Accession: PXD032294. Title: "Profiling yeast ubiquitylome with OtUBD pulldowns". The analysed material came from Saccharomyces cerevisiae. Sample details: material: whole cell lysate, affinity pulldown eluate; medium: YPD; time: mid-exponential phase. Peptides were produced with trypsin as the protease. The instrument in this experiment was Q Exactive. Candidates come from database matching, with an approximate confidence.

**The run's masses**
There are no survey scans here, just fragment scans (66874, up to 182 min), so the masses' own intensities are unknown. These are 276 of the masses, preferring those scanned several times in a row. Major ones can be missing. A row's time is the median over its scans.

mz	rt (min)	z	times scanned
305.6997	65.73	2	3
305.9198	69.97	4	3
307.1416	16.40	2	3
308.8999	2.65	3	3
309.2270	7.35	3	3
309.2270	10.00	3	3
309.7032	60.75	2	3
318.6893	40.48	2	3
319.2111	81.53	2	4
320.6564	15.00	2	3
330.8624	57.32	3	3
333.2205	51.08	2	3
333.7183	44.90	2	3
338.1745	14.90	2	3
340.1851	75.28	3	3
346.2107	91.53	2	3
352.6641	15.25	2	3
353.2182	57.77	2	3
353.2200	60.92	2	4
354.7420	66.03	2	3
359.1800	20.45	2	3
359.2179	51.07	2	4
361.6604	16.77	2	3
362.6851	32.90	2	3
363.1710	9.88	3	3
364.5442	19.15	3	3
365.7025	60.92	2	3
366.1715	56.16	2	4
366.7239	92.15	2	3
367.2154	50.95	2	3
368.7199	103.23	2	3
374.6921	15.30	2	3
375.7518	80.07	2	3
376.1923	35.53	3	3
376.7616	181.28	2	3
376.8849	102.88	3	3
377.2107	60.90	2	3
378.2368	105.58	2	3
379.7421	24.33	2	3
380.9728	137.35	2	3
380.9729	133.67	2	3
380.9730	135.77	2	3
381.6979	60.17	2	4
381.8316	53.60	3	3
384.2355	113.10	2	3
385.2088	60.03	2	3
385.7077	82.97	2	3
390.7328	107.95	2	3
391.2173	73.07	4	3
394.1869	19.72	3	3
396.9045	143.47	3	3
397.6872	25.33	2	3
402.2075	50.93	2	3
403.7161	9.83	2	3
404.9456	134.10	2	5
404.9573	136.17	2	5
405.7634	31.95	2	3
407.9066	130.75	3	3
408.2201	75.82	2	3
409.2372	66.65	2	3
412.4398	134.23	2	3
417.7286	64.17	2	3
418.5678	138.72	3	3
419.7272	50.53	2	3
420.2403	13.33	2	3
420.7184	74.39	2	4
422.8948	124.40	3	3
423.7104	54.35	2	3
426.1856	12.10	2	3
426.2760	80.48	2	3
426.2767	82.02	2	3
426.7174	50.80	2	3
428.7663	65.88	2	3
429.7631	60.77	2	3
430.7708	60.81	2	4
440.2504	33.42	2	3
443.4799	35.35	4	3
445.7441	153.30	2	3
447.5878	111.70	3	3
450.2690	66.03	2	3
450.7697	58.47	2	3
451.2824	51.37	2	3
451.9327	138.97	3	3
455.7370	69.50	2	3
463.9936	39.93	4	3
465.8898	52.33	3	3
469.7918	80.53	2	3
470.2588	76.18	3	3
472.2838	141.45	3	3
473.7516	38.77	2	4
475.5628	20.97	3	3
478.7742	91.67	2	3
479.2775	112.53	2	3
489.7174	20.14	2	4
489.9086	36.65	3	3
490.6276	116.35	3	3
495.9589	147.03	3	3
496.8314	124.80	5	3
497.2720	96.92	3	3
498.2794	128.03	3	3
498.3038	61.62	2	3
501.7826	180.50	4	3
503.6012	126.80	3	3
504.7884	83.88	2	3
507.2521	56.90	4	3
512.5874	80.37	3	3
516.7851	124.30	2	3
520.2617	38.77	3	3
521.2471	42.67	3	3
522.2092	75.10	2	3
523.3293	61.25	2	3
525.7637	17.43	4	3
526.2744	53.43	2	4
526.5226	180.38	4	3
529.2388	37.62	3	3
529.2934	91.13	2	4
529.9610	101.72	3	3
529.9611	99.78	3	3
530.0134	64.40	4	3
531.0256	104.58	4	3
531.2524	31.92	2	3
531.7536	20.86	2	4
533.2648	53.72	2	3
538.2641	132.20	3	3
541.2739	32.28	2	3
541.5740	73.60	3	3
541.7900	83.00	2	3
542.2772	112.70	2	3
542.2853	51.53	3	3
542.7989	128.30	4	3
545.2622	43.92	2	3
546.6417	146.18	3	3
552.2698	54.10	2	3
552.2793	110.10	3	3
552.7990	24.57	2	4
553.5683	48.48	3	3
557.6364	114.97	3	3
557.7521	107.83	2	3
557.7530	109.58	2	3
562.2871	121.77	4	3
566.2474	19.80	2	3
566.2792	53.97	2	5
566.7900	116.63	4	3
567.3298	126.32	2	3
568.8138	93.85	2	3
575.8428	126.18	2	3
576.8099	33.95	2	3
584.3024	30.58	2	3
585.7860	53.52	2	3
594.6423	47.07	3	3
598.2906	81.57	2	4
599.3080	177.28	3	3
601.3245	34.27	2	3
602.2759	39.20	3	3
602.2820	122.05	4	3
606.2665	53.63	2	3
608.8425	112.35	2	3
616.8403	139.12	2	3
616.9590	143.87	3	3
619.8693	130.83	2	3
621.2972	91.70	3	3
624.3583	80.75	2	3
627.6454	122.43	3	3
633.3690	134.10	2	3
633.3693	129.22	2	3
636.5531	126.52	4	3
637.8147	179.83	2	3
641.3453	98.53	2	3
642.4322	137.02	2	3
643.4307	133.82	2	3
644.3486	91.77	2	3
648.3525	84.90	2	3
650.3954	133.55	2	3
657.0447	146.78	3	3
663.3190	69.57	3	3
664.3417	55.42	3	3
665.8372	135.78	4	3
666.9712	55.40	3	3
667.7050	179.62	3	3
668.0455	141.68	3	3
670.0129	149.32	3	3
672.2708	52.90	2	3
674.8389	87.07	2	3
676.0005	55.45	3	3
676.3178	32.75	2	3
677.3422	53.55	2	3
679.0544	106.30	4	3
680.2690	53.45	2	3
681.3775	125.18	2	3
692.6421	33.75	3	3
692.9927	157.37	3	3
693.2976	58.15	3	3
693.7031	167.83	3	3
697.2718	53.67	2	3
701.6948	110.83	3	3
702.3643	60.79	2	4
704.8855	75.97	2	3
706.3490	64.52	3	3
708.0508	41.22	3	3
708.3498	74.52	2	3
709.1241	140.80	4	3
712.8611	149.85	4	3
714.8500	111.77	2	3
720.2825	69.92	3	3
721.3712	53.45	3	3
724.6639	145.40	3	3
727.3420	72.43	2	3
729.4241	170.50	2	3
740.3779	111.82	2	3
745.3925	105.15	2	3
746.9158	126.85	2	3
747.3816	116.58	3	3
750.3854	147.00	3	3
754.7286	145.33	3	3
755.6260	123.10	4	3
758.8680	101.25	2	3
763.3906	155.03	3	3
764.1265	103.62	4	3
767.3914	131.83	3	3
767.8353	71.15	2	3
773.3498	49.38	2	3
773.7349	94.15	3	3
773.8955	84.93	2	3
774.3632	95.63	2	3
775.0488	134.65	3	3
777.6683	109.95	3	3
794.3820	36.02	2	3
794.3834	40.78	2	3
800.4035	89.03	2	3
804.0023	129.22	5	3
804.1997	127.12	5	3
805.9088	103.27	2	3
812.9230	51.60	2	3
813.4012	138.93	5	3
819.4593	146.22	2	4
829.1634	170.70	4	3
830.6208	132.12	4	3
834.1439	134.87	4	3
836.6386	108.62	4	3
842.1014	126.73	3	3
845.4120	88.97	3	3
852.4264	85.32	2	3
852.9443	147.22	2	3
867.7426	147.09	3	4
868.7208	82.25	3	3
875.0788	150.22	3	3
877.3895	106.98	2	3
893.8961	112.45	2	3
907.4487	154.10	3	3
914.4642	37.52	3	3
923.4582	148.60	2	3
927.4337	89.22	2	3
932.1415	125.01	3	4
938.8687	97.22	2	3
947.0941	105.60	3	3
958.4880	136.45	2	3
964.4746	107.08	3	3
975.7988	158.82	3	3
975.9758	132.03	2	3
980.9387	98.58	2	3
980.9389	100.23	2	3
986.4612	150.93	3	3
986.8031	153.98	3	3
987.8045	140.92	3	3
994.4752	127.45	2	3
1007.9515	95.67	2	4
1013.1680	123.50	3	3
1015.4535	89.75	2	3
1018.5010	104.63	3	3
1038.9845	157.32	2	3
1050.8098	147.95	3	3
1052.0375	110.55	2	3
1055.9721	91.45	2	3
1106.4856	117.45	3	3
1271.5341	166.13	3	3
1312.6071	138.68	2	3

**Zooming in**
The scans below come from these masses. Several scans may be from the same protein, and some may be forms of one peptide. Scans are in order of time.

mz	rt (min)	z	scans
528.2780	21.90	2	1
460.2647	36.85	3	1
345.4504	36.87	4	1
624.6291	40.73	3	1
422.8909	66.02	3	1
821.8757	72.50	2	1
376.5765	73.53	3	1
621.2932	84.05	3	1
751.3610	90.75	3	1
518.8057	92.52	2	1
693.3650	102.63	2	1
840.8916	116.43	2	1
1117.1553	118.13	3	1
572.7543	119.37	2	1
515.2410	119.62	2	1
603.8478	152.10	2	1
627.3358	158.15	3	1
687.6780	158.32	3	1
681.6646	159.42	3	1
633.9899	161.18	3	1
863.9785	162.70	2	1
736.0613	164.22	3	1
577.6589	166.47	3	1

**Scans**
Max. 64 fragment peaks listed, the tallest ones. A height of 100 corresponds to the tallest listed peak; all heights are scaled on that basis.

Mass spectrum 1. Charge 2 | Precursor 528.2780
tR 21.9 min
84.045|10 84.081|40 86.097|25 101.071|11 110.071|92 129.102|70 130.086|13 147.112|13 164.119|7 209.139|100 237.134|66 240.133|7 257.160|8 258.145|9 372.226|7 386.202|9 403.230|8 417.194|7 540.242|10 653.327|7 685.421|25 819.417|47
Best candidate: HVSSEIQQK (secure)
Protein: Mitochondrial escape protein 2 (YME2, P32843)
Labelled peaks:
84.045|10[Imm-E-H2O] 84.081|40[Imm-K-NH3] 86.097|25[Imm-L/I] 101.071|11[Imm-Q] 110.071|92[Imm-H] 129.102|70[y1-H2O] 130.086|13[y1-NH3] 147.112|13[y1] 164.119|7[n/a] 209.139|100[a2] 237.134|66[b2] 240.133|7[n/a] 257.160|8[y2-H2O] 258.145|9[y2-NH3] 372.226|7[n/a] 386.202|9[y3-NH3] 403.230|8[y3] 417.194|7[SSEI internal] 540.242|10[b5] 653.327|7[b6] 685.421|25[n/a] 819.417|47[y7]

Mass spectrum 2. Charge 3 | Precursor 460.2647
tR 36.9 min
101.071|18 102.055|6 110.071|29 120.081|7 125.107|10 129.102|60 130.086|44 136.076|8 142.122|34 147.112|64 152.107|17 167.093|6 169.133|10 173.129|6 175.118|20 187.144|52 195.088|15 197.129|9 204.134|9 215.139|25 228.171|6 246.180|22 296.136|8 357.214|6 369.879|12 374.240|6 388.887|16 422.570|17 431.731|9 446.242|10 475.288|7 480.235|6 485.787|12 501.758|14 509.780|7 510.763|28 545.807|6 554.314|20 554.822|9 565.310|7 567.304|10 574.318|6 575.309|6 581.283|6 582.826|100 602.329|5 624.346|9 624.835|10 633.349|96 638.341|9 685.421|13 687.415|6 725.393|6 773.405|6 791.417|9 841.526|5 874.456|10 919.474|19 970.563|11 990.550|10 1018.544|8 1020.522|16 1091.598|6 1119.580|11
Best candidate: LTGHERPLTQVK (secure)
Protein: Eukaryotic translation initiation factor 3 subunit I (TIF34, P40217)
Labelled peaks:
101.071|18[Imm-Q] 102.055|6[Imm-E] 110.071|29[Imm-H] 120.081|7[n/a] 125.107|10[n/a] 129.102|60[y1-H2O] 130.086|44[y1-NH3] 136.076|8[n/a] 142.122|34[n/a] 147.112|64[y1] 152.107|17[n/a] 167.093|6[GH-CO internal] 169.133|10[n/a] 173.129|6[n/a] 175.118|20[n/a] 187.144|52[a2] 195.088|15[GH internal] 197.129|9[b2-H2O] 204.134|9[n/a] 215.139|25[b2] 228.171|6[y2-H2O] 246.180|22[y2] 296.136|8[TGH internal] 357.214|6[y3-NH3] 369.879|12[y9 3+] 374.240|6[y3] 388.887|16[y10 3+] 422.570|17[y11 3+] 431.731|9[n/a] 446.242|10[n/a] 475.288|7[y4] 480.235|6[n/a] 485.787|12[y8 2+] 501.758|14[n/a] 509.780|7[n/a] 510.763|28[n/a] 545.807|6[y9-NH3 2+] 554.314|20[y9 2+] 554.822|9[n/a] 565.310|7[n/a] 567.304|10[b10 2+] 574.318|6[y10-NH3 2+] 575.309|6[n/a] 581.283|6[n/a] 582.826|100[y10 2+] 602.329|5[n/a] 624.346|9[y11-H2O 2+] 624.835|10[y11-NH3 2+] 633.349|96[y11 2+] 638.341|9[n/a] 685.421|13[y6] 687.415|6[n/a] 725.393|6[n/a] 773.405|6[b7-H2O] 791.417|9[b7] 841.526|5[y7] 874.456|10[n/a] 919.474|19[n/a] 970.563|11[y8] 990.550|10[n/a] 1018.544|8[n/a] 1020.522|16[n/a] 1091.598|6[n/a] 1119.580|11[n/a]

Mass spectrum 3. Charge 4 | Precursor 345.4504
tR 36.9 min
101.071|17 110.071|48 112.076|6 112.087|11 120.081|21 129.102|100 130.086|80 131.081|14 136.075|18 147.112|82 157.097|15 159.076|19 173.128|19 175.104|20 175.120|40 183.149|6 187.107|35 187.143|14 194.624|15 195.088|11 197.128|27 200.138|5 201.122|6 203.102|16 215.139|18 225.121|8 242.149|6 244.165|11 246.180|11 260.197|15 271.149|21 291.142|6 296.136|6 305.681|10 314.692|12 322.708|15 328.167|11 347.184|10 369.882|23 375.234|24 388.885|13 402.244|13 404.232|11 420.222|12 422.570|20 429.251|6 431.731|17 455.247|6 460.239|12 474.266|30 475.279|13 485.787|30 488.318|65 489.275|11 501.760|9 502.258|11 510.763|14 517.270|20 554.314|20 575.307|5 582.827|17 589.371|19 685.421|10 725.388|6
Same neutral mass as scan 2, at another charge and at about the same time. The peaks in common include that scan's y4, y6, y8 2+, y9 2+, y9 3+, y10 2+, y10 3+ and y11 3+.
Best candidate: LTGHERPLTQVK (secure)
Protein: Eukaryotic translation initiation factor 3 subunit I (TIF34, P40217)
Labelled peaks:
101.071|17[Imm-Q] 110.071|48[Imm-H] 112.076|6[n/a] 112.087|11[Imm-R-NH3] 120.081|21[n/a] 129.102|100[y1-H2O] 130.086|80[y1-NH3] 131.081|14[n/a] 136.075|18[n/a] 147.112|82[y1] 157.097|15[n/a] 159.076|19[n/a] 173.128|19[n/a] 175.104|20[n/a] 175.120|40[n/a] 183.149|6[n/a] 187.107|35[n/a] 187.143|14[a2] 194.624|15[n/a] 195.088|11[n/a] 197.128|27[b2-H2O] 200.138|5[n/a] 201.122|6[n/a] 203.102|16[n/a] 215.139|18[b2] 225.121|8[n/a] 242.149|6[n/a] 244.165|11[a3] 246.180|11[y2] 260.197|15[n/a] 271.149|21[n/a] 291.142|6[n/a] 296.136|6[TGH internal] 305.681|10[n/a] 314.692|12[n/a] 322.708|15[n/a] 328.167|11[n/a] 347.184|10[n/a] 369.882|23[y9 3+] 375.234|24[n/a] 388.885|13[y10 3+] 402.244|13[n/a] 404.232|11[n/a] 420.222|12[n/a] 422.570|20[y11 3+] 429.251|6[n/a] 431.731|17[n/a] 455.247|6[n/a] 460.239|12[n/a] 474.266|30[n/a] 475.279|13[y4] 485.787|30[y8 2+] 488.318|65[n/a] 489.275|11[n/a] 501.760|9[n/a] 502.258|11[n/a] 510.763|14[n/a] 517.270|20[n/a] 554.314|20[y9 2+] 575.307|5[n/a] 582.827|17[y10 2+] 589.371|19[n/a] 685.421|10[y6] 725.388|6[n/a]

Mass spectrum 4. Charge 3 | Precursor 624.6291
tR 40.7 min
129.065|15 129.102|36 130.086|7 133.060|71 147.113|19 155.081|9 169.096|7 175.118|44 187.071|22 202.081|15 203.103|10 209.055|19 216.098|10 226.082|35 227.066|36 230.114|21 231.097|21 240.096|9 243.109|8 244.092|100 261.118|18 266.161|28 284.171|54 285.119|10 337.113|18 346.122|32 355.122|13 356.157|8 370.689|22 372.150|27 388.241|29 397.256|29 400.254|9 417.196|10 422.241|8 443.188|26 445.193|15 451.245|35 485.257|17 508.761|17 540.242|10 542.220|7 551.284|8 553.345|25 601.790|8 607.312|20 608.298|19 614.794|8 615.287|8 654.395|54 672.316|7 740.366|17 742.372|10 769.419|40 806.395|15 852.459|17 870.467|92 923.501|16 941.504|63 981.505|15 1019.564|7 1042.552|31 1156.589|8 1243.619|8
Best candidate: DQQAGESNTATDTGVIHK (secure)
Protein: Mitochondrial escape protein 2 (YME2, P32843)
Labelled peaks:
129.065|15[AG internal] 129.102|36[y1-H2O] 130.086|7[y1-NH3] 133.060|71[n/a] 147.113|19[y1] 155.081|9[n/a] 169.096|7[n/a] 175.118|44[n/a] 187.071|22[GE internal] 202.081|15[SN internal] 203.103|10[n/a] 209.055|19[n/a] 216.098|10[a2] 226.082|35[b2-H2O] 227.066|36[b2-NH3] 230.114|21[n/a] 231.097|21[n/a] 240.096|9[n/a] 243.109|8[n/a] 244.092|100[b2] 261.118|18[n/a] 266.161|28[y2-H2O] 284.171|54[y2] 285.119|10[n/a] 337.113|18[n/a] 346.122|32[n/a] 355.122|13[b3-NH3] 356.157|8[n/a] 370.689|22[n/a] 372.150|27[b3] 388.241|29[n/a] 397.256|29[y3] 400.254|9[n/a] 417.196|10[n/a] 422.241|8[n/a] 443.188|26[b4] 445.193|15[n/a] 451.245|35[n/a] 485.257|17[n/a] 508.761|17[n/a] 540.242|10[n/a] 542.220|7[n/a] 551.284|8[n/a] 553.345|25[y5] 601.790|8[n/a] 607.312|20[n/a] 608.298|19[n/a] 614.794|8[n/a] 615.287|8[n/a] 654.395|54[y6] 672.316|7[n/a] 740.366|17[n/a] 742.372|10[n/a] 769.419|40[y7] 806.395|15[n/a] 852.459|17[y8-H2O] 870.467|92[y8] 923.501|16[y9-H2O] 941.504|63[y9] 981.505|15[n/a] 1019.564|7[n/a] 1042.552|31[y10] 1156.589|8[y11] 1243.619|8[y12]

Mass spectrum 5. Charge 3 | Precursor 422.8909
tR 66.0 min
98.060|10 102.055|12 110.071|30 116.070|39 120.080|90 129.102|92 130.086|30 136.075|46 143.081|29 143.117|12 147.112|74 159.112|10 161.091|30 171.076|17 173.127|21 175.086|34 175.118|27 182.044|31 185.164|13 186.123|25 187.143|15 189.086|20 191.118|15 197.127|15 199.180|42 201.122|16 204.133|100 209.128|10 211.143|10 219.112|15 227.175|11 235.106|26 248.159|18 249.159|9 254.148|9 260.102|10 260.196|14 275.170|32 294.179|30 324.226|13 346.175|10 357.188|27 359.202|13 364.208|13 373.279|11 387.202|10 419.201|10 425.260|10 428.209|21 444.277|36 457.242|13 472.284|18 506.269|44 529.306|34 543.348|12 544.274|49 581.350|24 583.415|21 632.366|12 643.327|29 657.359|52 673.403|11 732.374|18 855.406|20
Best candidate: ILANPDHPFSR (secure)
Protein: Putative protease AXL1 (AXL1, P40851)
Labelled peaks:
98.060|10[n/a] 102.055|12[n/a] 110.071|30[Imm-H] 116.070|39[n/a] 120.080|90[Imm-F] 129.102|92[n/a] 130.086|30[n/a] 136.075|46[n/a] 143.081|29[n/a] 143.117|12[n/a] 147.112|74[n/a] 159.112|10[n/a] 161.091|30[n/a] 171.076|17[n/a] 173.127|21[n/a] 175.086|34[n/a] 175.118|27[y1] 182.044|31[n/a] 185.164|13[n/a] 186.123|25[n/a] 187.143|15[n/a] 189.086|20[n/a] 191.118|15[n/a] 197.127|15[n/a] 199.180|42[a2] 201.122|16[n/a] 204.133|100[n/a] 209.128|10[n/a] 211.143|10[n/a] 219.112|15[n/a] 227.175|11[b2] 235.106|26[n/a] 248.159|18[n/a] 249.159|9[n/a] 254.148|9[n/a] 260.102|10[n/a] 260.196|14[n/a] 275.170|32[n/a] 294.179|30[n/a] 324.226|13[n/a] 346.175|10[n/a] 357.188|27[n/a] 359.202|13[n/a] 364.208|13[n/a] 373.279|11[n/a] 387.202|10[n/a] 419.201|10[y7-H2O 2+] 425.260|10[n/a] 428.209|21[y7 2+] 444.277|36[n/a] 457.242|13[n/a] 472.284|18[n/a] 506.269|44[y4] 529.306|34[n/a] 543.348|12[n/a] 544.274|49[n/a] 581.350|24[n/a] 583.415|21[n/a] 632.366|12[n/a] 643.327|29[y5] 657.359|52[n/a] 673.403|11[n/a] 732.374|18[n/a] 855.406|20[y7]

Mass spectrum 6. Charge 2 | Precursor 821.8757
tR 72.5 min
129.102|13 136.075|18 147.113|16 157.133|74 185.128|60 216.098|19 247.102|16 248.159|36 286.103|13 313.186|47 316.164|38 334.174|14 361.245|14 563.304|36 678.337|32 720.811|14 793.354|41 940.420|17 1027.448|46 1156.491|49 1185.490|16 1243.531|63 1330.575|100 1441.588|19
Best candidate: ALQSSESFDDSDITK (secure)
Protein: Nucleoporin NUP188 (NUP188, P52593)
Labelled peaks:
129.102|13[y1-H2O] 136.075|18[n/a] 147.113|16[y1] 157.133|74[a2] 185.128|60[b2] 216.098|19[QS internal] 247.102|16[n/a] 248.159|36[y2] 286.103|13[n/a] 313.186|47[b3] 316.164|38[n/a] 334.174|14[n/a] 361.245|14[y3] 563.304|36[y5] 678.337|32[y6] 720.811|14[y13-H2O 2+] 793.354|41[y7] 940.420|17[y8] 1027.448|46[y9] 1156.491|49[y10] 1185.490|16[n/a] 1243.531|63[y11] 1330.575|100[y12] 1441.588|19[y13-NH3]

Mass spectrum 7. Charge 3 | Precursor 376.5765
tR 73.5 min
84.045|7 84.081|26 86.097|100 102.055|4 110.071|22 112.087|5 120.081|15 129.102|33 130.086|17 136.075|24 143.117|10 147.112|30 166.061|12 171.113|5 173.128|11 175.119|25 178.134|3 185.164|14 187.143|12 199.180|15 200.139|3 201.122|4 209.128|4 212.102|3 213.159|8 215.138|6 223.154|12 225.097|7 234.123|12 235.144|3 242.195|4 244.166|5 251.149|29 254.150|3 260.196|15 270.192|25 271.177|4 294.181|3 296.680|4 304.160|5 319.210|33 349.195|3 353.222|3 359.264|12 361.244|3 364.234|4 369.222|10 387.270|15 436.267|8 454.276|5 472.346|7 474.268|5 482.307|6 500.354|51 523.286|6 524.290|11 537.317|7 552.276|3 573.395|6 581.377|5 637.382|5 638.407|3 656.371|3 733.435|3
Best candidate: RLPSTTIVIK (secure)
Protein: Mitochondrial escape protein 2 (YME2, P32843)
Labelled peaks:
84.045|7[n/a] 84.081|26[Imm-K-NH3] 86.097|100[Imm-L/I] 102.055|4[n/a] 110.071|22[n/a] 112.087|5[Imm-R-NH3] 120.081|15[n/a] 129.102|33[y1-H2O] 130.086|17[y1-NH3] 136.075|24[n/a] 143.117|10[n/a] 147.112|30[y1] 166.061|12[n/a] 171.113|5[n/a] 173.128|11[n/a] 175.119|25[b3-H2O 2+] 178.134|3[n/a] 185.164|14[n/a] 187.143|12[n/a] 199.180|15[n/a] 200.139|3[n/a] 201.122|4[n/a] 209.128|4[n/a] 212.102|3[n/a] 213.159|8[n/a] 215.138|6[n/a] 223.154|12[n/a] 225.097|7[n/a] 234.123|12[n/a] 235.144|3[n/a] 242.195|4[a2] 244.166|5[n/a] 251.149|29[n/a] 254.150|3[n/a] 260.196|15[y2] 270.192|25[b2] 271.177|4[n/a] 294.181|3[n/a] 296.680|4[n/a] 304.160|5[n/a] 319.210|33[n/a] 349.195|3[n/a] 353.222|3[n/a] 359.264|12[y3] 361.244|3[n/a] 364.234|4[n/a] 369.222|10[n/a] 387.270|15[n/a] 436.267|8[b4-H2O] 454.276|5[b4] 472.346|7[y4] 474.268|5[n/a] 482.307|6[b9-H2O 2+] 500.354|51[n/a] 523.286|6[n/a] 524.290|11[n/a] 537.317|7[b5-H2O] 552.276|3[n/a] 573.395|6[y5] 581.377|5[n/a] 637.382|5[n/a] 638.407|3[n/a] 656.371|3[b6] 733.435|3[n/a]

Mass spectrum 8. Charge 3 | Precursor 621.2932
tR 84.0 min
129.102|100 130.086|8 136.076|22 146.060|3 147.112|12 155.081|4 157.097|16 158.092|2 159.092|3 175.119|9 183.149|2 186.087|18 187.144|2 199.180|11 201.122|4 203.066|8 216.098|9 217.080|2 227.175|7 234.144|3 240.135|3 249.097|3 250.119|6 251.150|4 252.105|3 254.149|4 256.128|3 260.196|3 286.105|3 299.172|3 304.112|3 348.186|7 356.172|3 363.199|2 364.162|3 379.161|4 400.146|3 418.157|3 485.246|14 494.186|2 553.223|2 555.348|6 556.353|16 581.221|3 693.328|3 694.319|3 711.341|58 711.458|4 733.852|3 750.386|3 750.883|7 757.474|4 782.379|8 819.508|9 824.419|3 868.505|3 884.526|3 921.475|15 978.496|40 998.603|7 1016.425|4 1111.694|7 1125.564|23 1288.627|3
Best candidate: GVSDTNYFGPLPEHNSK (secure)
Protein: mRNA-binding protein PUF2 (PUF2, Q12221)
Labelled peaks:
129.102|100[a2] 130.086|8[y1-NH3] 136.076|22[Imm-Y] 146.060|3[n/a] 147.112|12[y1] 155.081|4[GP internal] 157.097|16[b2] 158.092|2[n/a] 159.092|3[n/a] 175.119|9[n/a] 183.149|2[n/a] 186.087|18[n/a] 187.144|2[n/a] 199.180|11[n/a] 201.122|4[n/a] 203.066|8[SD internal] 216.098|9[TN internal] 217.080|2[DT internal] 227.175|7[n/a] 234.144|3[y2] 240.135|3[n/a] 249.097|3[n/a] 250.119|6[n/a] 251.150|4[n/a] 252.105|3[n/a] 254.149|4[n/a] 256.128|3[n/a] 260.196|3[n/a] 286.105|3[SDT-H2O internal] 299.172|3[n/a] 304.112|3[SDT internal] 348.186|7[y3] 356.172|3[y6 2+] 363.199|2[n/a] 364.162|3[PEH internal] 379.161|4[TNY internal] 400.146|3[n/a] 418.157|3[SDTN internal] 485.246|14[y4] 494.186|2[DTNY internal] 553.223|2[n/a] 555.348|6[n/a] 556.353|16[n/a] 581.221|3[n/a] 693.328|3[y6-H2O] 694.319|3[y6-NH3] 711.341|58[y6] 711.458|4[n/a] 733.852|3[n/a] 750.386|3[n/a] 750.883|7[n/a] 757.474|4[n/a] 782.379|8[n/a] 819.508|9[n/a] 824.419|3[y7] 868.505|3[n/a] 884.526|3[n/a] 921.475|15[y8] 978.496|40[y9] 998.603|7[n/a] 1016.425|4[n/a] 1111.694|7[n/a] 1125.564|23[y10] 1288.627|3[y11]

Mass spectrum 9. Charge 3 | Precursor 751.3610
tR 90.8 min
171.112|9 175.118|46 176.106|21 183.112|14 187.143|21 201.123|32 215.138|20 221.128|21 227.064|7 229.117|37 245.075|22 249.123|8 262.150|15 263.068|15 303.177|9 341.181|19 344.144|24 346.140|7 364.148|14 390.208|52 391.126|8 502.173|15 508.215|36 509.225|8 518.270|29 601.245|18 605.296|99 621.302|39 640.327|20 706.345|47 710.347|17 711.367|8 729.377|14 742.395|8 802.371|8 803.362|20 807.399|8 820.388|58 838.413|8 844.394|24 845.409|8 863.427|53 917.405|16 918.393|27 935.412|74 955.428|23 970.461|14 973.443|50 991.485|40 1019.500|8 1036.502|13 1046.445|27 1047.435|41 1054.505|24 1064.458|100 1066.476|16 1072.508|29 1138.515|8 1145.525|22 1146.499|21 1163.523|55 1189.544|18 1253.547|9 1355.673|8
Best candidate: unknown

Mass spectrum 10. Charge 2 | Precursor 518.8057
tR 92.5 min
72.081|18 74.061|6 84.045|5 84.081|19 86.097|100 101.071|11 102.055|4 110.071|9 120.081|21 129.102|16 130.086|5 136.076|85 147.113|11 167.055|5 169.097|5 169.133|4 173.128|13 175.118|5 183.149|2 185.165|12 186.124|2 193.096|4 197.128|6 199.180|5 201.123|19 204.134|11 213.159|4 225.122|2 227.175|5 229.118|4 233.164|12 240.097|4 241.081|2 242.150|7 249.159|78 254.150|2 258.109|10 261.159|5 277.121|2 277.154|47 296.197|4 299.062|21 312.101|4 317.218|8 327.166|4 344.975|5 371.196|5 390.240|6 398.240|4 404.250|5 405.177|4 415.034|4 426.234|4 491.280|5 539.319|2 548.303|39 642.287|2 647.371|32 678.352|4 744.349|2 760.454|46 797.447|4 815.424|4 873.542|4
Best candidate: YLLVGSSIGK (secure)
Protein: COMPASS component SWD2 (SWD2, P36104)
Labelled peaks:
72.081|18[Imm-V] 74.061|6[n/a] 84.045|5[n/a] 84.081|19[Imm-K-NH3] 86.097|100[Imm-L/I] 101.071|11[n/a] 102.055|4[n/a] 110.071|9[n/a] 120.081|21[n/a] 129.102|16[y1-H2O] 130.086|5[y1-NH3] 136.076|85[Imm-Y] 147.113|11[y1] 167.055|5[n/a] 169.097|5[n/a] 169.133|4[n/a] 173.128|13[SI-CO internal] 175.118|5[n/a] 183.149|2[n/a] 185.165|12[LV-CO internal] 186.124|2[y2-H2O] 193.096|4[n/a] 197.128|6[n/a] 199.180|5[LL-CO internal] 201.123|19[SI internal] 204.134|11[y2] 213.159|4[LV internal] 225.122|2[n/a] 227.175|5[LL internal] 229.118|4[n/a] 233.164|12[n/a] 240.097|4[n/a] 241.081|2[n/a] 242.150|7[n/a] 249.159|78[a2] 254.150|2[n/a] 258.109|10[n/a] 261.159|5[n/a] 277.121|2[n/a] 277.154|47[b2] 296.197|4[n/a] 299.062|21[n/a] 312.101|4[n/a] 317.218|8[y3] 327.166|4[n/a] 344.975|5[n/a] 371.196|5[n/a] 390.240|6[b3] 398.240|4[n/a] 404.250|5[y4] 405.177|4[n/a] 415.034|4[n/a] 426.234|4[n/a] 491.280|5[y5] 539.319|2[n/a] 548.303|39[y6] 642.287|2[n/a] 647.371|32[y7] 678.352|4[n/a] 744.349|2[n/a] 760.454|46[y8] 797.447|4[n/a] 815.424|4[n/a] 873.542|4[y9]

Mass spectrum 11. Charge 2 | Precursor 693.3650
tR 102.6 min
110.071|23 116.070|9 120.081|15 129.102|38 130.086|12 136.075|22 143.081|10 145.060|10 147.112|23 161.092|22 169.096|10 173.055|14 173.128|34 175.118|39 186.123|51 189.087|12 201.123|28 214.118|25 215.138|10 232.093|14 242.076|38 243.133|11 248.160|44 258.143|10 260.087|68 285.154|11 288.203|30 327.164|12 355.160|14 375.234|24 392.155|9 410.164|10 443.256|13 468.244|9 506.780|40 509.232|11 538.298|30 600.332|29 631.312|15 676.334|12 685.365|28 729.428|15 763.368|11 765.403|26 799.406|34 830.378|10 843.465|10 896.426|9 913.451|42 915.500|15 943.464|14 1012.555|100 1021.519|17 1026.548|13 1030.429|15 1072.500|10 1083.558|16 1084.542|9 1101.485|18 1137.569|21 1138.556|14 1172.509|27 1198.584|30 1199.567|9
Best candidate: SLIEIDDPNIEK (probable)
Protein: Putative protease AXL1 (AXL1, P40851)
Labelled peaks:
110.071|23[n/a] 116.070|9[n/a] 120.081|15[n/a] 129.102|38[y1-H2O] 130.086|12[y1-NH3] 136.075|22[n/a] 143.081|10[n/a] 145.060|10[n/a] 147.112|23[y1] 161.092|22[n/a] 169.096|10[n/a] 173.055|14[n/a] 173.128|34[a2] 175.118|39[n/a] 186.123|51[n/a] 189.087|12[n/a] 201.123|28[b2] 214.118|25[n/a] 215.138|10[n/a] 232.093|14[n/a] 242.076|38[n/a] 243.133|11[n/a] 248.160|44[n/a] 258.143|10[y2-H2O] 260.087|68[n/a] 285.154|11[n/a] 288.203|30[n/a] 327.164|12[n/a] 355.160|14[n/a] 375.234|24[n/a] 392.155|9[n/a] 410.164|10[n/a] 443.256|13[b4] 468.244|9[n/a] 506.780|40[n/a] 509.232|11[n/a] 538.298|30[n/a] 600.332|29[y5] 631.312|15[n/a] 676.334|12[n/a] 685.365|28[n/a] 729.428|15[n/a] 763.368|11[n/a] 765.403|26[n/a] 799.406|34[n/a] 830.378|10[y7] 843.465|10[n/a] 896.426|9[n/a] 913.451|42[n/a] 915.500|15[n/a] 943.464|14[y8] 1012.555|100[n/a] 1021.519|17[n/a] 1026.548|13[n/a] 1030.429|15[n/a] 1072.500|10[y9] 1083.558|16[n/a] 1084.542|9[n/a] 1101.485|18[n/a] 1137.569|21[n/a] 1138.556|14[n/a] 1172.509|27[n/a] 1198.584|30[n/a] 1199.567|9[n/a]

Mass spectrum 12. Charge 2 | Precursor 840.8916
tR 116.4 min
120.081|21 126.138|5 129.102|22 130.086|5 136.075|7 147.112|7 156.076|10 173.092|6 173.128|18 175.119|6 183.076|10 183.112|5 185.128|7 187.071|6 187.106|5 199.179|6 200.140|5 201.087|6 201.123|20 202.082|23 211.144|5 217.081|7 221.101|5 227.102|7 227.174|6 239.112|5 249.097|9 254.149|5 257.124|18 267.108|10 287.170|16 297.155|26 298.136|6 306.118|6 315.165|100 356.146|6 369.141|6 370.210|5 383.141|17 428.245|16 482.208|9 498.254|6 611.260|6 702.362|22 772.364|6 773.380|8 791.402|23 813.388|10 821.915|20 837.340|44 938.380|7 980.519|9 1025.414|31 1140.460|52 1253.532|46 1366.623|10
Best candidate: NSLLLDSTPEEVSC[Methylthio]K (secure)
Protein: Nucleoporin NUP188 (NUP188, P52593)
Labelled peaks:
120.081|21[n/a] 126.138|5[n/a] 129.102|22[y1-H2O] 130.086|5[y1-NH3] 136.075|7[n/a] 147.112|7[y1] 156.076|10[n/a] 173.092|6[n/a] 173.128|18[SL-CO internal] 175.119|6[n/a] 183.076|10[n/a] 183.112|5[SL-H2O internal] 185.128|7[n/a] 187.071|6[n/a] 187.106|5[VS internal] 199.179|6[LL-CO internal] 200.140|5[n/a] 201.087|6[n/a] 201.123|20[SL internal] 202.082|23[b2] 211.144|5[n/a] 217.081|7[n/a] 221.101|5[n/a] 227.102|7[PE internal] 227.174|6[LL internal] 239.112|5[n/a] 249.097|9[n/a] 254.149|5[n/a] 257.124|18[n/a] 267.108|10[n/a] 287.170|16[a3] 297.155|26[b3-H2O] 298.136|6[b3-NH3] 306.118|6[n/a] 315.165|100[b3] 356.146|6[PEE internal] 369.141|6[n/a] 370.210|5[n/a] 383.141|17[y3] 428.245|16[b4] 482.208|9[y4] 498.254|6[n/a] 611.260|6[y5] 702.362|22[n/a] 772.364|6[n/a] 773.380|8[n/a] 791.402|23[n/a] 813.388|10[n/a] 821.915|20[n/a] 837.340|44[y7] 938.380|7[y8] 980.519|9[n/a] 1025.414|31[y9] 1140.460|52[y10] 1253.532|46[y11] 1366.623|10[y12]

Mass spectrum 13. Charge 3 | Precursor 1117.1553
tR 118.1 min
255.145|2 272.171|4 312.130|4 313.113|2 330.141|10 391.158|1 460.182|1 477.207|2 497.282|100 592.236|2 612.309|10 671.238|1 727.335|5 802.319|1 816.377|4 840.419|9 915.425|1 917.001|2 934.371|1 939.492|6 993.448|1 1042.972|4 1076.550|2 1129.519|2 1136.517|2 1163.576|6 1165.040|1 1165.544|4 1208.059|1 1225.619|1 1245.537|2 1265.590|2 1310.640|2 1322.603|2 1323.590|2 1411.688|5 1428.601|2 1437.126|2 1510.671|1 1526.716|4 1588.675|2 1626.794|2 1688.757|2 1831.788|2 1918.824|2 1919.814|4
Best candidate: NSQFDNNNSGSVTN[Deamidated]EDVDTFSHVLDDPQPR (outside chance); alternatively NSQFDNNN[Deamidated]SGSVTNEDVDTFSHVLDDPQPR (outside chance); alternatively NSQFDNN[Deamidated]NSGSVTNEDVDTFSHVLDDPQPR (outside chance); alternatively NSQFDN[Deamidated]NNSGSVTNEDVDTFSHVLDDPQPR (outside chance)
Protein: Mannosyl phosphorylinositol ceramide synthase regulatory protein CSG2 (CSG2, P35206), if the peptide is right
Labelled peaks, assuming the first:
255.145|2[y2-NH3] 272.171|4[y2] 312.130|4[b3-H2O] 313.113|2[b3-NH3] 330.141|10[b3] 391.158|1[QFD internal] 460.182|1[b4-NH3] 477.207|2[b4] 497.282|100[y4] 592.236|2[b5] 612.309|10[y5] 671.238|1[n/a] 727.335|5[y6] 802.319|1[b7-H2O] 816.377|4[n/a] 840.419|9[y7] 915.425|1[n/a] 917.001|2[n/a] 934.371|1[b8] 939.492|6[y8] 993.448|1[n/a] 1042.972|4[n/a] 1076.550|2[y9] 1129.519|2[n/a] 1136.517|2[y20 2+] 1163.576|6[y10] 1165.040|1[y21 2+] 1165.544|4[y21 2+ isotope] 1208.059|1[n/a] 1225.619|1[n/a] 1245.537|2[n/a] 1265.590|2[y23 2+] 1310.640|2[y11] 1322.603|2[y24 2+] 1323.590|2[n/a] 1411.688|5[y12] 1428.601|2[y26-NH3 2+] 1437.126|2[y26 2+] 1510.671|1[y27 2+] 1526.716|4[y13] 1588.675|2[n/a] 1626.794|2[n/a] 1688.757|2[n/a] 1831.788|2[n/a] 1918.824|2[n/a] 1919.814|4[n/a]

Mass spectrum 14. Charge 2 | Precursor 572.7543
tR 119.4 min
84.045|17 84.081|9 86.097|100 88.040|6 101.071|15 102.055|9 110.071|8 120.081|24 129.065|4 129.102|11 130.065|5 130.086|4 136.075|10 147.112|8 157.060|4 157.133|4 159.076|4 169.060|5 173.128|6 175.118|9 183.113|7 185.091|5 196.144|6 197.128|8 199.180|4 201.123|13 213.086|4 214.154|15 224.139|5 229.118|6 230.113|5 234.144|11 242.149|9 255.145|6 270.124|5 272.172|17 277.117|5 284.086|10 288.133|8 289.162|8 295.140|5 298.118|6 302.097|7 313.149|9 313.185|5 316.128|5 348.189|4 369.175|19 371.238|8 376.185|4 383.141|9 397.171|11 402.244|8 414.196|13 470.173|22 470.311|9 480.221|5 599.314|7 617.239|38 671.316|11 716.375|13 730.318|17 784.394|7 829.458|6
Best candidate: EGDLLFSC[Methylthio]SK (secure)
Protein: Eukaryotic translation initiation factor 3 subunit I (TIF34, P40217)
Labelled peaks:
84.045|17[Imm-E-H2O] 84.081|9[Imm-K-NH3] 86.097|100[Imm-L/I] 88.040|6[Imm-D] 101.071|15[n/a] 102.055|9[a1] 110.071|8[n/a] 120.081|24[Imm-F] 129.065|4[n/a] 129.102|11[y1-H2O] 130.065|5[n/a] 130.086|4[y1-NH3] 136.075|10[n/a] 147.112|8[y1] 157.060|4[n/a] 157.133|4[n/a] 159.076|4[a2] 169.060|5[b2-H2O] 173.128|6[n/a] 175.118|9[n/a] 183.113|7[n/a] 185.091|5[n/a] 196.144|6[n/a] 197.128|8[n/a] 199.180|4[n/a] 201.123|13[DL-CO internal] 213.086|4[n/a] 214.154|15[n/a] 224.139|5[n/a] 229.118|6[DL internal] 230.113|5[n/a] 234.144|11[y2] 242.149|9[n/a] 255.145|6[n/a] 270.124|5[n/a] 272.172|17[n/a] 277.117|5[n/a] 284.086|10[b3-H2O] 288.133|8[n/a] 289.162|8[n/a] 295.140|5[n/a] 298.118|6[n/a] 302.097|7[b3] 313.149|9[n/a] 313.185|5[n/a] 316.128|5[n/a] 348.189|4[LFS internal] 369.175|19[n/a] 371.238|8[n/a] 376.185|4[n/a] 383.141|9[y3] 397.171|11[b4-H2O] 402.244|8[n/a] 414.196|13[n/a] 470.173|22[y4] 470.311|9[n/a] 480.221|5[n/a] 599.314|7[n/a] 617.239|38[y5] 671.316|11[n/a] 716.375|13[n/a] 730.318|17[y6] 784.394|7[n/a] 829.458|6[n/a]

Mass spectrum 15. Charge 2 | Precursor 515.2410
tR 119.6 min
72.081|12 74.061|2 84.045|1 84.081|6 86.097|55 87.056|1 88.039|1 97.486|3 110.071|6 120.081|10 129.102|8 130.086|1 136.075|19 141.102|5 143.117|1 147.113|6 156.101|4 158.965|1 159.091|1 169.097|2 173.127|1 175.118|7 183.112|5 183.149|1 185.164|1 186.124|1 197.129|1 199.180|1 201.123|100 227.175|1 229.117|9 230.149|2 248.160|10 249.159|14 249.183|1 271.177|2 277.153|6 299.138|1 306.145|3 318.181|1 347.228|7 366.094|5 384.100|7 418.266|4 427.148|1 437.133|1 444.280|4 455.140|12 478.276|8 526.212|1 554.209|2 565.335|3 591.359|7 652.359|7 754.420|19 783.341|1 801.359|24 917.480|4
Best candidate: DIC[Methylthio]SFAVTK (secure)
Protein: Nucleoporin NUP188 (NUP188, P52593)
Labelled peaks:
72.081|12[Imm-V] 74.061|2[Imm-T] 84.045|1[n/a] 84.081|6[Imm-K-NH3] 86.097|55[Imm-L/I] 87.056|1[n/a] 88.039|1[a1] 97.486|3[n/a] 110.071|6[n/a] 120.081|10[Imm-F] 129.102|8[y1-H2O] 130.086|1[y1-NH3] 136.075|19[n/a] 141.102|5[n/a] 143.117|1[n/a] 147.113|6[y1] 156.101|4[n/a] 158.965|1[n/a] 159.091|1[n/a] 169.097|2[n/a] 173.127|1[n/a] 175.118|7[n/a] 183.112|5[n/a] 183.149|1[n/a] 185.164|1[n/a] 186.124|1[n/a] 197.129|1[n/a] 199.180|1[n/a] 201.123|100[a2] 227.175|1[n/a] 229.117|9[b2] 230.149|2[y2-H2O] 248.160|10[y2] 249.159|14[n/a] 249.183|1[n/a] 271.177|2[n/a] 277.153|6[n/a] 299.138|1[n/a] 306.145|3[SFA internal] 318.181|1[FAV internal] 347.228|7[y3] 366.094|5[n/a] 384.100|7[n/a] 418.266|4[y4] 427.148|1[n/a] 437.133|1[n/a] 444.280|4[n/a] 455.140|12[C[Methylthio]SFA internal] 478.276|8[n/a] 526.212|1[n/a] 554.209|2[n/a] 565.335|3[y5] 591.359|7[n/a] 652.359|7[y6] 754.420|19[n/a] 783.341|1[y7-H2O] 801.359|24[y7] 917.480|4[n/a]

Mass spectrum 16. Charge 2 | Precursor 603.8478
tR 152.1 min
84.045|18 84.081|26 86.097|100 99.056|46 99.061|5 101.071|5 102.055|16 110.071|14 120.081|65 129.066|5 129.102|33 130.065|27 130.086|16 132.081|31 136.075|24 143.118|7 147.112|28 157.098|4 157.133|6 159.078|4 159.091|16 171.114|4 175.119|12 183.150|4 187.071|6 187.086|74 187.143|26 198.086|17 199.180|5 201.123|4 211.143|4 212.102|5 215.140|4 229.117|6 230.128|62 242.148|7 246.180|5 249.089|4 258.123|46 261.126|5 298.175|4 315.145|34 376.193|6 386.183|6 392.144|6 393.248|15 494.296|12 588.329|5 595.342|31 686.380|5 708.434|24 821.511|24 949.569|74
Best candidate: AWGALITTFVK (secure)
Protein: Nucleoporin NUP188 (NUP188, P52593)
Labelled peaks:
84.045|18[n/a] 84.081|26[Imm-K-NH3] 86.097|100[Imm-L/I] 99.056|46[n/a] 99.061|5[n/a] 101.071|5[GA-CO internal] 102.055|16[n/a] 110.071|14[n/a] 120.081|65[Imm-F] 129.066|5[GA internal] 129.102|33[y1-H2O] 130.065|27[n/a] 130.086|16[y1-NH3] 132.081|31[n/a] 136.075|24[n/a] 143.118|7[n/a] 147.112|28[y1] 157.098|4[n/a] 157.133|6[n/a] 159.078|4[n/a] 159.091|16[Imm-W] 171.114|4[n/a] 175.119|12[n/a] 183.150|4[n/a] 187.071|6[n/a] 187.086|74[n/a] 187.143|26[IT-CO internal] 198.086|17[n/a] 199.180|5[n/a] 201.123|4[n/a] 211.143|4[n/a] 212.102|5[n/a] 215.140|4[IT internal] 229.117|6[n/a] 230.128|62[a2] 242.148|7[GAL internal] 246.180|5[y2] 249.089|4[n/a] 258.123|46[b2] 261.126|5[n/a] 298.175|4[y5 2+] 315.145|34[b3] 376.193|6[n/a] 386.183|6[b4] 392.144|6[n/a] 393.248|15[y3] 494.296|12[y4] 588.329|5[n/a] 595.342|31[y5] 686.380|5[n/a] 708.434|24[y6] 821.511|24[y7] 949.569|74[y9]

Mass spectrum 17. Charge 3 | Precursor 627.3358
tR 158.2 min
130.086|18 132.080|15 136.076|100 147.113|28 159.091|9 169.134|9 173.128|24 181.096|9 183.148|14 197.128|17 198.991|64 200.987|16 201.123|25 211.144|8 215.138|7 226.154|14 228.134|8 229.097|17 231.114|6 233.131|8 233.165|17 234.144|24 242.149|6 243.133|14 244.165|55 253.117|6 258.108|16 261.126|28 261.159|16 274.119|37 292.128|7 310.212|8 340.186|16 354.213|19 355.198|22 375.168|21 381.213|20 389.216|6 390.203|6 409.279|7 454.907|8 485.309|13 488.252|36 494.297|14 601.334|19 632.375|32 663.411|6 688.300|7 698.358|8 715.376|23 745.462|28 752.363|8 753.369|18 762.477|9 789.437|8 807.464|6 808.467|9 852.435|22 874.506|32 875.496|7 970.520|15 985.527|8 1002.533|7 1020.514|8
Best candidate: M[Oxidation]LNLLNYQELFIQPK (secure)
Protein: Nucleoporin NUP188 (NUP188, P52593)
Labelled peaks:
130.086|18[y1-NH3] 132.080|15[n/a] 136.076|100[Imm-Y] 147.113|28[y1] 159.091|9[n/a] 169.134|9[n/a] 173.128|24[n/a] 181.096|9[n/a] 183.148|14[n/a] 197.128|17[b2-CH4SO] 198.991|64[n/a] 200.987|16[n/a] 201.123|25[n/a] 211.144|8[n/a] 215.138|7[EL-CO internal] 226.154|14[y2-H2O] 228.134|8[LN internal] 229.097|17[n/a] 231.114|6[n/a] 233.131|8[a2] 233.165|17[LF-CO internal] 234.144|24[n/a] 242.149|6[IQ internal] 243.133|14[EL internal] 244.165|55[y2] 253.117|6[n/a] 258.108|16[QE internal] 261.126|28[b2] 261.159|16[LF internal] 274.119|37[n/a] 292.128|7[YQ internal] 310.212|8[n/a] 340.186|16[n/a] 354.213|19[y3-H2O] 355.198|22[y3-NH3] 375.168|21[b3] 381.213|20[n/a] 389.216|6[FIQ internal] 390.203|6[ELF internal] 409.279|7[n/a] 454.907|8[n/a] 485.309|13[y4] 488.252|36[b4] 494.297|14[n/a] 601.334|19[b5] 632.375|32[y5] 663.411|6[n/a] 688.300|7[n/a] 698.358|8[b6-NH3] 715.376|23[b6] 745.462|28[y6] 752.363|8[n/a] 753.369|18[n/a] 762.477|9[n/a] 789.437|8[n/a] 807.464|6[n/a] 808.467|9[n/a] 852.435|22[n/a] 874.506|32[y7] 875.496|7[n/a] 970.520|15[n/a] 985.527|8[y8-NH3] 1002.533|7[n/a] 1020.514|8[n/a]

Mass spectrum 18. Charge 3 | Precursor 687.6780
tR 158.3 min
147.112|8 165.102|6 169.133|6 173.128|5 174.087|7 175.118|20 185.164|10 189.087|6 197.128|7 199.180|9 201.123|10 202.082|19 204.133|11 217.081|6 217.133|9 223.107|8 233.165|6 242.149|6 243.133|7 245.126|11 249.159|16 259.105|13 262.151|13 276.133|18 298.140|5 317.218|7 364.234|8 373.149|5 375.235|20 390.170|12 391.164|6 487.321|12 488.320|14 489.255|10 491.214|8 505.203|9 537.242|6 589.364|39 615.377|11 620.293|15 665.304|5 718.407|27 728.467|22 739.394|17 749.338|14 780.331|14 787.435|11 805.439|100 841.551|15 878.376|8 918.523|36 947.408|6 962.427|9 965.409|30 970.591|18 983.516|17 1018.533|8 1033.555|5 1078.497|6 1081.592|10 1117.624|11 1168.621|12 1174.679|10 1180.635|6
Best candidate: FQNFQDLSYLSETLISR (secure)
Protein: Nucleoporin NUP188 (NUP188, P52593)
Labelled peaks:
147.112|8[n/a] 165.102|6[n/a] 169.133|6[n/a] 173.128|5[LS-CO internal] 174.087|7[n/a] 175.118|20[y1] 185.164|10[n/a] 189.087|6[SE-CO internal] 197.128|7[n/a] 199.180|9[n/a] 201.123|10[LS internal] 202.082|19[n/a] 204.133|11[n/a] 217.081|6[SE internal] 217.133|9[n/a] 223.107|8[n/a] 233.165|6[n/a] 242.149|6[n/a] 243.133|7[n/a] 245.126|11[y2-NH3] 249.159|16[n/a] 259.105|13[b2-NH3] 262.151|13[y2] 276.133|18[b2] 298.140|5[n/a] 317.218|7[n/a] 364.234|8[n/a] 373.149|5[b3-NH3] 375.235|20[y3] 390.170|12[b3] 391.164|6[n/a] 487.321|12[n/a] 488.320|14[y4] 489.255|10[n/a] 491.214|8[n/a] 505.203|9[NFQD internal] 537.242|6[b4] 589.364|39[y5] 615.377|11[n/a] 620.293|15[n/a] 665.304|5[b5] 718.407|27[y6] 728.467|22[n/a] 739.394|17[n/a] 749.338|14[n/a] 780.331|14[b6] 787.435|11[y7-H2O] 805.439|100[y7] 841.551|15[n/a] 878.376|8[n/a] 918.523|36[y8] 947.408|6[n/a] 962.427|9[b8-H2O] 965.409|30[n/a] 970.591|18[n/a] 983.516|17[n/a] 1018.533|8[n/a] 1033.555|5[n/a] 1078.497|6[n/a] 1081.592|10[y9] 1117.624|11[n/a] 1168.621|12[y10] 1174.679|10[n/a] 1180.635|6[n/a]

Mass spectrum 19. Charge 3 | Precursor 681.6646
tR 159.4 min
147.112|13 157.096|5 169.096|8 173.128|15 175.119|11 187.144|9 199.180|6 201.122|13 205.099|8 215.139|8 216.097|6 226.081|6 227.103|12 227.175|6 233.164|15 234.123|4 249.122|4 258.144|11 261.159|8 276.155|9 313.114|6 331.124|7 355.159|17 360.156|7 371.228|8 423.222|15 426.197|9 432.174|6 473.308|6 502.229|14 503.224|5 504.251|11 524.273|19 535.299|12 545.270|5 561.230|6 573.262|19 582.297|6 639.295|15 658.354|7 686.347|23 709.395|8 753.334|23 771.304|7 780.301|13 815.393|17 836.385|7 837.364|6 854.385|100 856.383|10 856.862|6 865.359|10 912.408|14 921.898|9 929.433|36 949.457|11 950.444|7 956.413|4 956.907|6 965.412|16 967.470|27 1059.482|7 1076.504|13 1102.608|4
Best candidate: APEQFIENFLTNDTFEK (secure)
Protein: Nucleoporin NUP188 (NUP188, P52593)
Labelled peaks:
147.112|13[y1] 157.096|5[n/a] 169.096|8[b2] 173.128|15[n/a] 175.119|11[n/a] 187.144|9[LT-CO internal] 199.180|6[n/a] 201.122|13[n/a] 205.099|8[n/a] 215.139|8[LT internal] 216.097|6[TN internal] 226.081|6[n/a] 227.103|12[PE internal] 227.175|6[n/a] 233.164|15[FI-CO internal] 234.123|4[n/a] 249.122|4[TF internal] 258.144|11[y2-H2O] 261.159|8[FI internal] 276.155|9[y2] 313.114|6[TND-H2O internal] 331.124|7[TND internal] 355.159|17[PEQ internal] 360.156|7[n/a] 371.228|8[n/a] 423.222|15[y3] 426.197|9[b4] 432.174|6[TNDT internal] 473.308|6[n/a] 502.229|14[PEQF internal] 503.224|5[n/a] 504.251|11[n/a] 524.273|19[y4] 535.299|12[n/a] 545.270|5[a5] 561.230|6[n/a] 573.262|19[b5] 582.297|6[n/a] 639.295|15[y5] 658.354|7[a6] 686.347|23[b6] 709.395|8[n/a] 753.334|23[y6] 771.304|7[n/a] 780.301|13[n/a] 815.393|17[b7] 836.385|7[n/a] 837.364|6[y7-NH3] 854.385|100[y7] 856.383|10[n/a] 856.862|6[n/a] 865.359|10[n/a] 912.408|14[b8-NH3] 921.898|9[n/a] 929.433|36[b8] 949.457|11[y8-H2O] 950.444|7[y8-NH3] 956.413|4[n/a] 956.907|6[n/a] 965.412|16[n/a] 967.470|27[y8] 1059.482|7[b9-NH3] 1076.504|13[b9] 1102.608|4[n/a]

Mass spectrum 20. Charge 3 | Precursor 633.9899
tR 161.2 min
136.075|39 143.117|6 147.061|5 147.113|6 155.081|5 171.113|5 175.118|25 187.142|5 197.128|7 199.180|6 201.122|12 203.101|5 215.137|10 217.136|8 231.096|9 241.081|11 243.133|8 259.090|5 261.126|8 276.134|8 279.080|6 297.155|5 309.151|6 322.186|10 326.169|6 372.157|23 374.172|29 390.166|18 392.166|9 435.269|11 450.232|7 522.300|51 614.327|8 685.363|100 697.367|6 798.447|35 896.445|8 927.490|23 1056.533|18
Best candidate: FQGPALTEEEIYSLFR (secure)
Protein: Mitochondrial escape protein 2 (YME2, P32843)
Labelled peaks:
136.075|39[Imm-Y] 143.117|6[n/a] 147.061|5[n/a] 147.113|6[n/a] 155.081|5[GP internal] 171.113|5[n/a] 175.118|25[y1] 187.142|5[LT-CO internal] 197.128|7[LT-H2O internal] 199.180|6[n/a] 201.122|12[SL internal] 203.101|5[TE-CO internal] 215.137|10[LT internal] 217.136|8[n/a] 231.096|9[TE internal] 241.081|11[EE-H2O internal] 243.133|8[EI internal] 259.090|5[EE internal] 261.126|8[n/a] 276.134|8[b2] 279.080|6[n/a] 297.155|5[n/a] 309.151|6[n/a] 322.186|10[y2] 326.169|6[n/a] 372.157|23[n/a] 374.172|29[n/a] 390.166|18[n/a] 392.166|9[n/a] 435.269|11[y3] 450.232|7[n/a] 522.300|51[y4] 614.327|8[b6] 685.363|100[y5] 697.367|6[b7-H2O] 798.447|35[y6] 896.445|8[n/a] 927.490|23[y7] 1056.533|18[y8]

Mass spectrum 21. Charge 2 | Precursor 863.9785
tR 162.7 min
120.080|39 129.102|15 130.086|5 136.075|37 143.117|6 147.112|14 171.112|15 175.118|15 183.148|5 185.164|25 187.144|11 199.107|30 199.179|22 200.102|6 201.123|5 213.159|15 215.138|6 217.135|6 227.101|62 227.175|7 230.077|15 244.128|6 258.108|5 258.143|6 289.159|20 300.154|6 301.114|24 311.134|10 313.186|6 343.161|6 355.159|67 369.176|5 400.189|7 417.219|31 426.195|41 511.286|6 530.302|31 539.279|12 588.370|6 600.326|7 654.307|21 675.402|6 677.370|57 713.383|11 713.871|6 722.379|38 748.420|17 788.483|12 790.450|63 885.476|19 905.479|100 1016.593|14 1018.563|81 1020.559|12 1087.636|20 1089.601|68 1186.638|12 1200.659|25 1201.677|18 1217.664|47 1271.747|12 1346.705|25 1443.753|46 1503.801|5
Best candidate: LGLPEQALDLFLQNR (secure)
Protein: Exocyst complex component EXO84 (EXO84, P38261)
Labelled peaks:
120.080|39[Imm-F] 129.102|15[n/a] 130.086|5[n/a] 136.075|37[n/a] 143.117|6[a2] 147.112|14[n/a] 171.112|15[b2] 175.118|15[y1] 183.148|5[n/a] 185.164|25[n/a] 187.144|11[n/a] 199.107|30[PE-CO internal] 199.179|22[n/a] 200.102|6[QA internal] 201.123|5[n/a] 213.159|15[n/a] 215.138|6[n/a] 217.135|6[n/a] 227.101|62[PE internal] 227.175|7[n/a] 230.077|15[n/a] 244.128|6[n/a] 258.108|5[EQ internal] 258.143|6[n/a] 289.159|20[y2] 300.154|6[ALD internal] 301.114|24[n/a] 311.134|10[n/a] 313.186|6[QAL internal] 343.161|6[n/a] 355.159|67[PEQ internal] 369.176|5[n/a] 400.189|7[y3-NH3] 417.219|31[y3] 426.195|41[PEQA internal] 511.286|6[n/a] 530.302|31[y4] 539.279|12[PEQAL internal] 588.370|6[n/a] 600.326|7[y10-H2O 2+] 654.307|21[PEQALD internal] 675.402|6[n/a] 677.370|57[y5] 713.383|11[n/a] 713.871|6[y12-NH3 2+] 722.379|38[y12 2+] 748.420|17[n/a] 788.483|12[n/a] 790.450|63[y6] 885.476|19[n/a] 905.479|100[y7] 1016.593|14[n/a] 1018.563|81[y8] 1020.559|12[n/a] 1087.636|20[n/a] 1089.601|68[y9] 1186.638|12[n/a] 1200.659|25[n/a] 1201.677|18[n/a] 1217.664|47[y10] 1271.747|12[n/a] 1346.705|25[y11] 1443.753|46[y12] 1503.801|5[n/a]
Further peaks fit a co-eluting peptide: LGSAQALAEVISGLGLTK, charge 2, m/z 864.50; its peaks: 147.112 is y1, 258.143 is b3, 588.370 is y6, 675.402 is y7, 788.483 is y8, 1016.593 is y10, 1087.636 is y11, 1271.747 is y13

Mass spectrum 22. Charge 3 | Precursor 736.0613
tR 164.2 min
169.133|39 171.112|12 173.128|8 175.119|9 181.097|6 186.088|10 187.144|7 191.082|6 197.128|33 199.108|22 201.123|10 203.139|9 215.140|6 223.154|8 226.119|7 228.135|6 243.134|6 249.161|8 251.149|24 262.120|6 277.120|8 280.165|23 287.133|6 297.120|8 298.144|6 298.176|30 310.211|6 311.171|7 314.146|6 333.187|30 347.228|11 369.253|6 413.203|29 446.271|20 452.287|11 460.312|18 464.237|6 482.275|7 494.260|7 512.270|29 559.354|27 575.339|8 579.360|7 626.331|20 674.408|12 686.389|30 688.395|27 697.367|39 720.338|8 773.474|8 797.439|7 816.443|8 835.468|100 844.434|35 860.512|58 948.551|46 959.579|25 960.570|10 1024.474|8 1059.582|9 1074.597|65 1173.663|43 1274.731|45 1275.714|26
Best candidate: HLIFDAFTGQQLFELIGTR (secure)
Protein: COMPASS component SWD2 (SWD2, P36104)
Labelled peaks:
169.133|39[n/a] 171.112|12[n/a] 173.128|8[n/a] 175.119|9[y1] 181.097|6[n/a] 186.088|10[n/a] 187.144|7[n/a] 191.082|6[n/a] 197.128|33[n/a] 199.108|22[n/a] 201.123|10[n/a] 203.139|9[n/a] 215.140|6[n/a] 223.154|8[a2] 226.119|7[n/a] 228.135|6[n/a] 243.134|6[n/a] 249.161|8[n/a] 251.149|24[b2] 262.120|6[n/a] 277.120|8[n/a] 280.165|23[n/a] 287.133|6[TGQ internal] 297.120|8[n/a] 298.144|6[n/a] 298.176|30[n/a] 310.211|6[n/a] 311.171|7[n/a] 314.146|6[GQQ internal] 333.187|30[y3] 347.228|11[n/a] 369.253|6[n/a] 413.203|29[n/a] 446.271|20[y4] 452.287|11[n/a] 460.312|18[n/a] 464.237|6[b8-H2O 2+] 482.275|7[n/a] 494.260|7[n/a] 512.270|29[n/a] 559.354|27[y5] 575.339|8[n/a] 579.360|7[n/a] 626.331|20[b5] 674.408|12[n/a] 686.389|30[n/a] 688.395|27[y6] 697.367|39[b6] 720.338|8[n/a] 773.474|8[n/a] 797.439|7[n/a] 816.443|8[a7] 835.468|100[y7] 844.434|35[b7] 860.512|58[n/a] 948.551|46[y8] 959.579|25[n/a] 960.570|10[n/a] 1024.474|8[n/a] 1059.582|9[y9-NH3] 1074.597|65[n/a] 1173.663|43[n/a] 1274.731|45[n/a] 1275.714|26[n/a]

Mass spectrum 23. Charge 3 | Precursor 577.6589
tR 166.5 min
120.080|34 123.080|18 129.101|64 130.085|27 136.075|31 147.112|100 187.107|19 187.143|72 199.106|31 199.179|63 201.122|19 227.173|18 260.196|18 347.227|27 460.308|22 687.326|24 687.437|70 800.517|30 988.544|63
Best candidate: ISDEELMLLNLISLK (secure)
Protein: Exocyst complex component EXO84 (EXO84, P38261)
Labelled peaks:
120.080|34[n/a] 123.080|18[n/a] 129.101|64[y1-H2O] 130.085|27[y1-NH3] 136.075|31[n/a] 147.112|100[y1] 187.107|19[n/a] 187.143|72[n/a] 199.106|31[n/a] 199.179|63[LL-CO internal] 201.122|19[b2] 227.173|18[LL internal] 260.196|18[y2] 347.227|27[y3] 460.308|22[y4] 687.326|24[b6] 687.437|70[y6] 800.517|30[y7] 988.544|63[n/a]

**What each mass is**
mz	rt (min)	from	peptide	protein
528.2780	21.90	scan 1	HVSSEIQQK	YME2
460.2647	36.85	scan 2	LTGHERPLTQVK	TIF34
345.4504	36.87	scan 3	LTGHERPLTQVK	TIF34
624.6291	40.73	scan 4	DQQAGESNTATDTGVIHK	YME2
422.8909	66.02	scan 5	ILANPDHPFSR	AXL1
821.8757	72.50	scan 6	ALQSSESFDDSDITK	NUP188
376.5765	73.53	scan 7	RLPSTTIVIK	YME2
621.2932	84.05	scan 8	GVSDTNYFGPLPEHNSK	PUF2
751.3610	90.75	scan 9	unknown	-
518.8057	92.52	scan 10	YLLVGSSIGK	SWD2
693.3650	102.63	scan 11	SLIEIDDPNIEK	AXL1
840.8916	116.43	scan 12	NSLLLDSTPEEVSC[Methylthio]K	NUP188
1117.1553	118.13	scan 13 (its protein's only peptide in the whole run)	NSQFDNNNSGSVTN[Deamidated]EDVDTFSHVLDDPQPR (only a guess)	CSG2, if the peptide is right (rests on one peptide)
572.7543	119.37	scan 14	EGDLLFSC[Methylthio]SK	TIF34
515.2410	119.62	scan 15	DIC[Methylthio]SFAVTK	NUP188
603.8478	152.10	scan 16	AWGALITTFVK	NUP188
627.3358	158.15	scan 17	M[Oxidation]LNLLNYQELFIQPK	NUP188
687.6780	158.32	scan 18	FQNFQDLSYLSETLISR	NUP188
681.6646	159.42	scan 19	APEQFIENFLTNDTFEK	NUP188
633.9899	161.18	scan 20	FQGPALTEEEIYSLFR	YME2
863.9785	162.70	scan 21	LGLPEQALDLFLQNR	EXO84
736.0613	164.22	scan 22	HLIFDAFTGQQLFELIGTR	SWD2
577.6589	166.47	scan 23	ISDEELMLLNLISLK	EXO84

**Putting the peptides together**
- Scans 1, 4, 7 and 20: 4 peptides of Mitochondrial escape protein 2 (YME2, P32843). These scans cover residues 44-70 and 194-219 of its 850 residues.
- Scans 2, 3 and 14: 2 peptides of Eukaryotic translation initiation factor 3 subunit I (TIF34, P40217). These scans cover residues 6-17 and 21-30 of its 347 residues.
- Scans 5 and 11: 2 peptides of Putative protease AXL1 (AXL1, P40851). These scans cover residues 174-184 and 476-487 of its 1208 residues.
- Scans 6, 12, 15, 16, 17, 18 and 19: 7 peptides of Nucleoporin NUP188 (NUP188, P52593). These scans cover residues 244-260, 334-348, 407-423, 459-467, 1001-1015, 1206-1216 and 1560-1574 of its 1655 residues.
- Scans 10 and 22: 2 peptides of COMPASS component SWD2 (SWD2, P36104). These scans cover residues 215-243 of its 329 residues.
- Scans 21 and 23: 2 peptides of Exocyst complex component EXO84 (EXO84, P38261). These scans cover residues 573-587 and 622-636 of its 753 residues.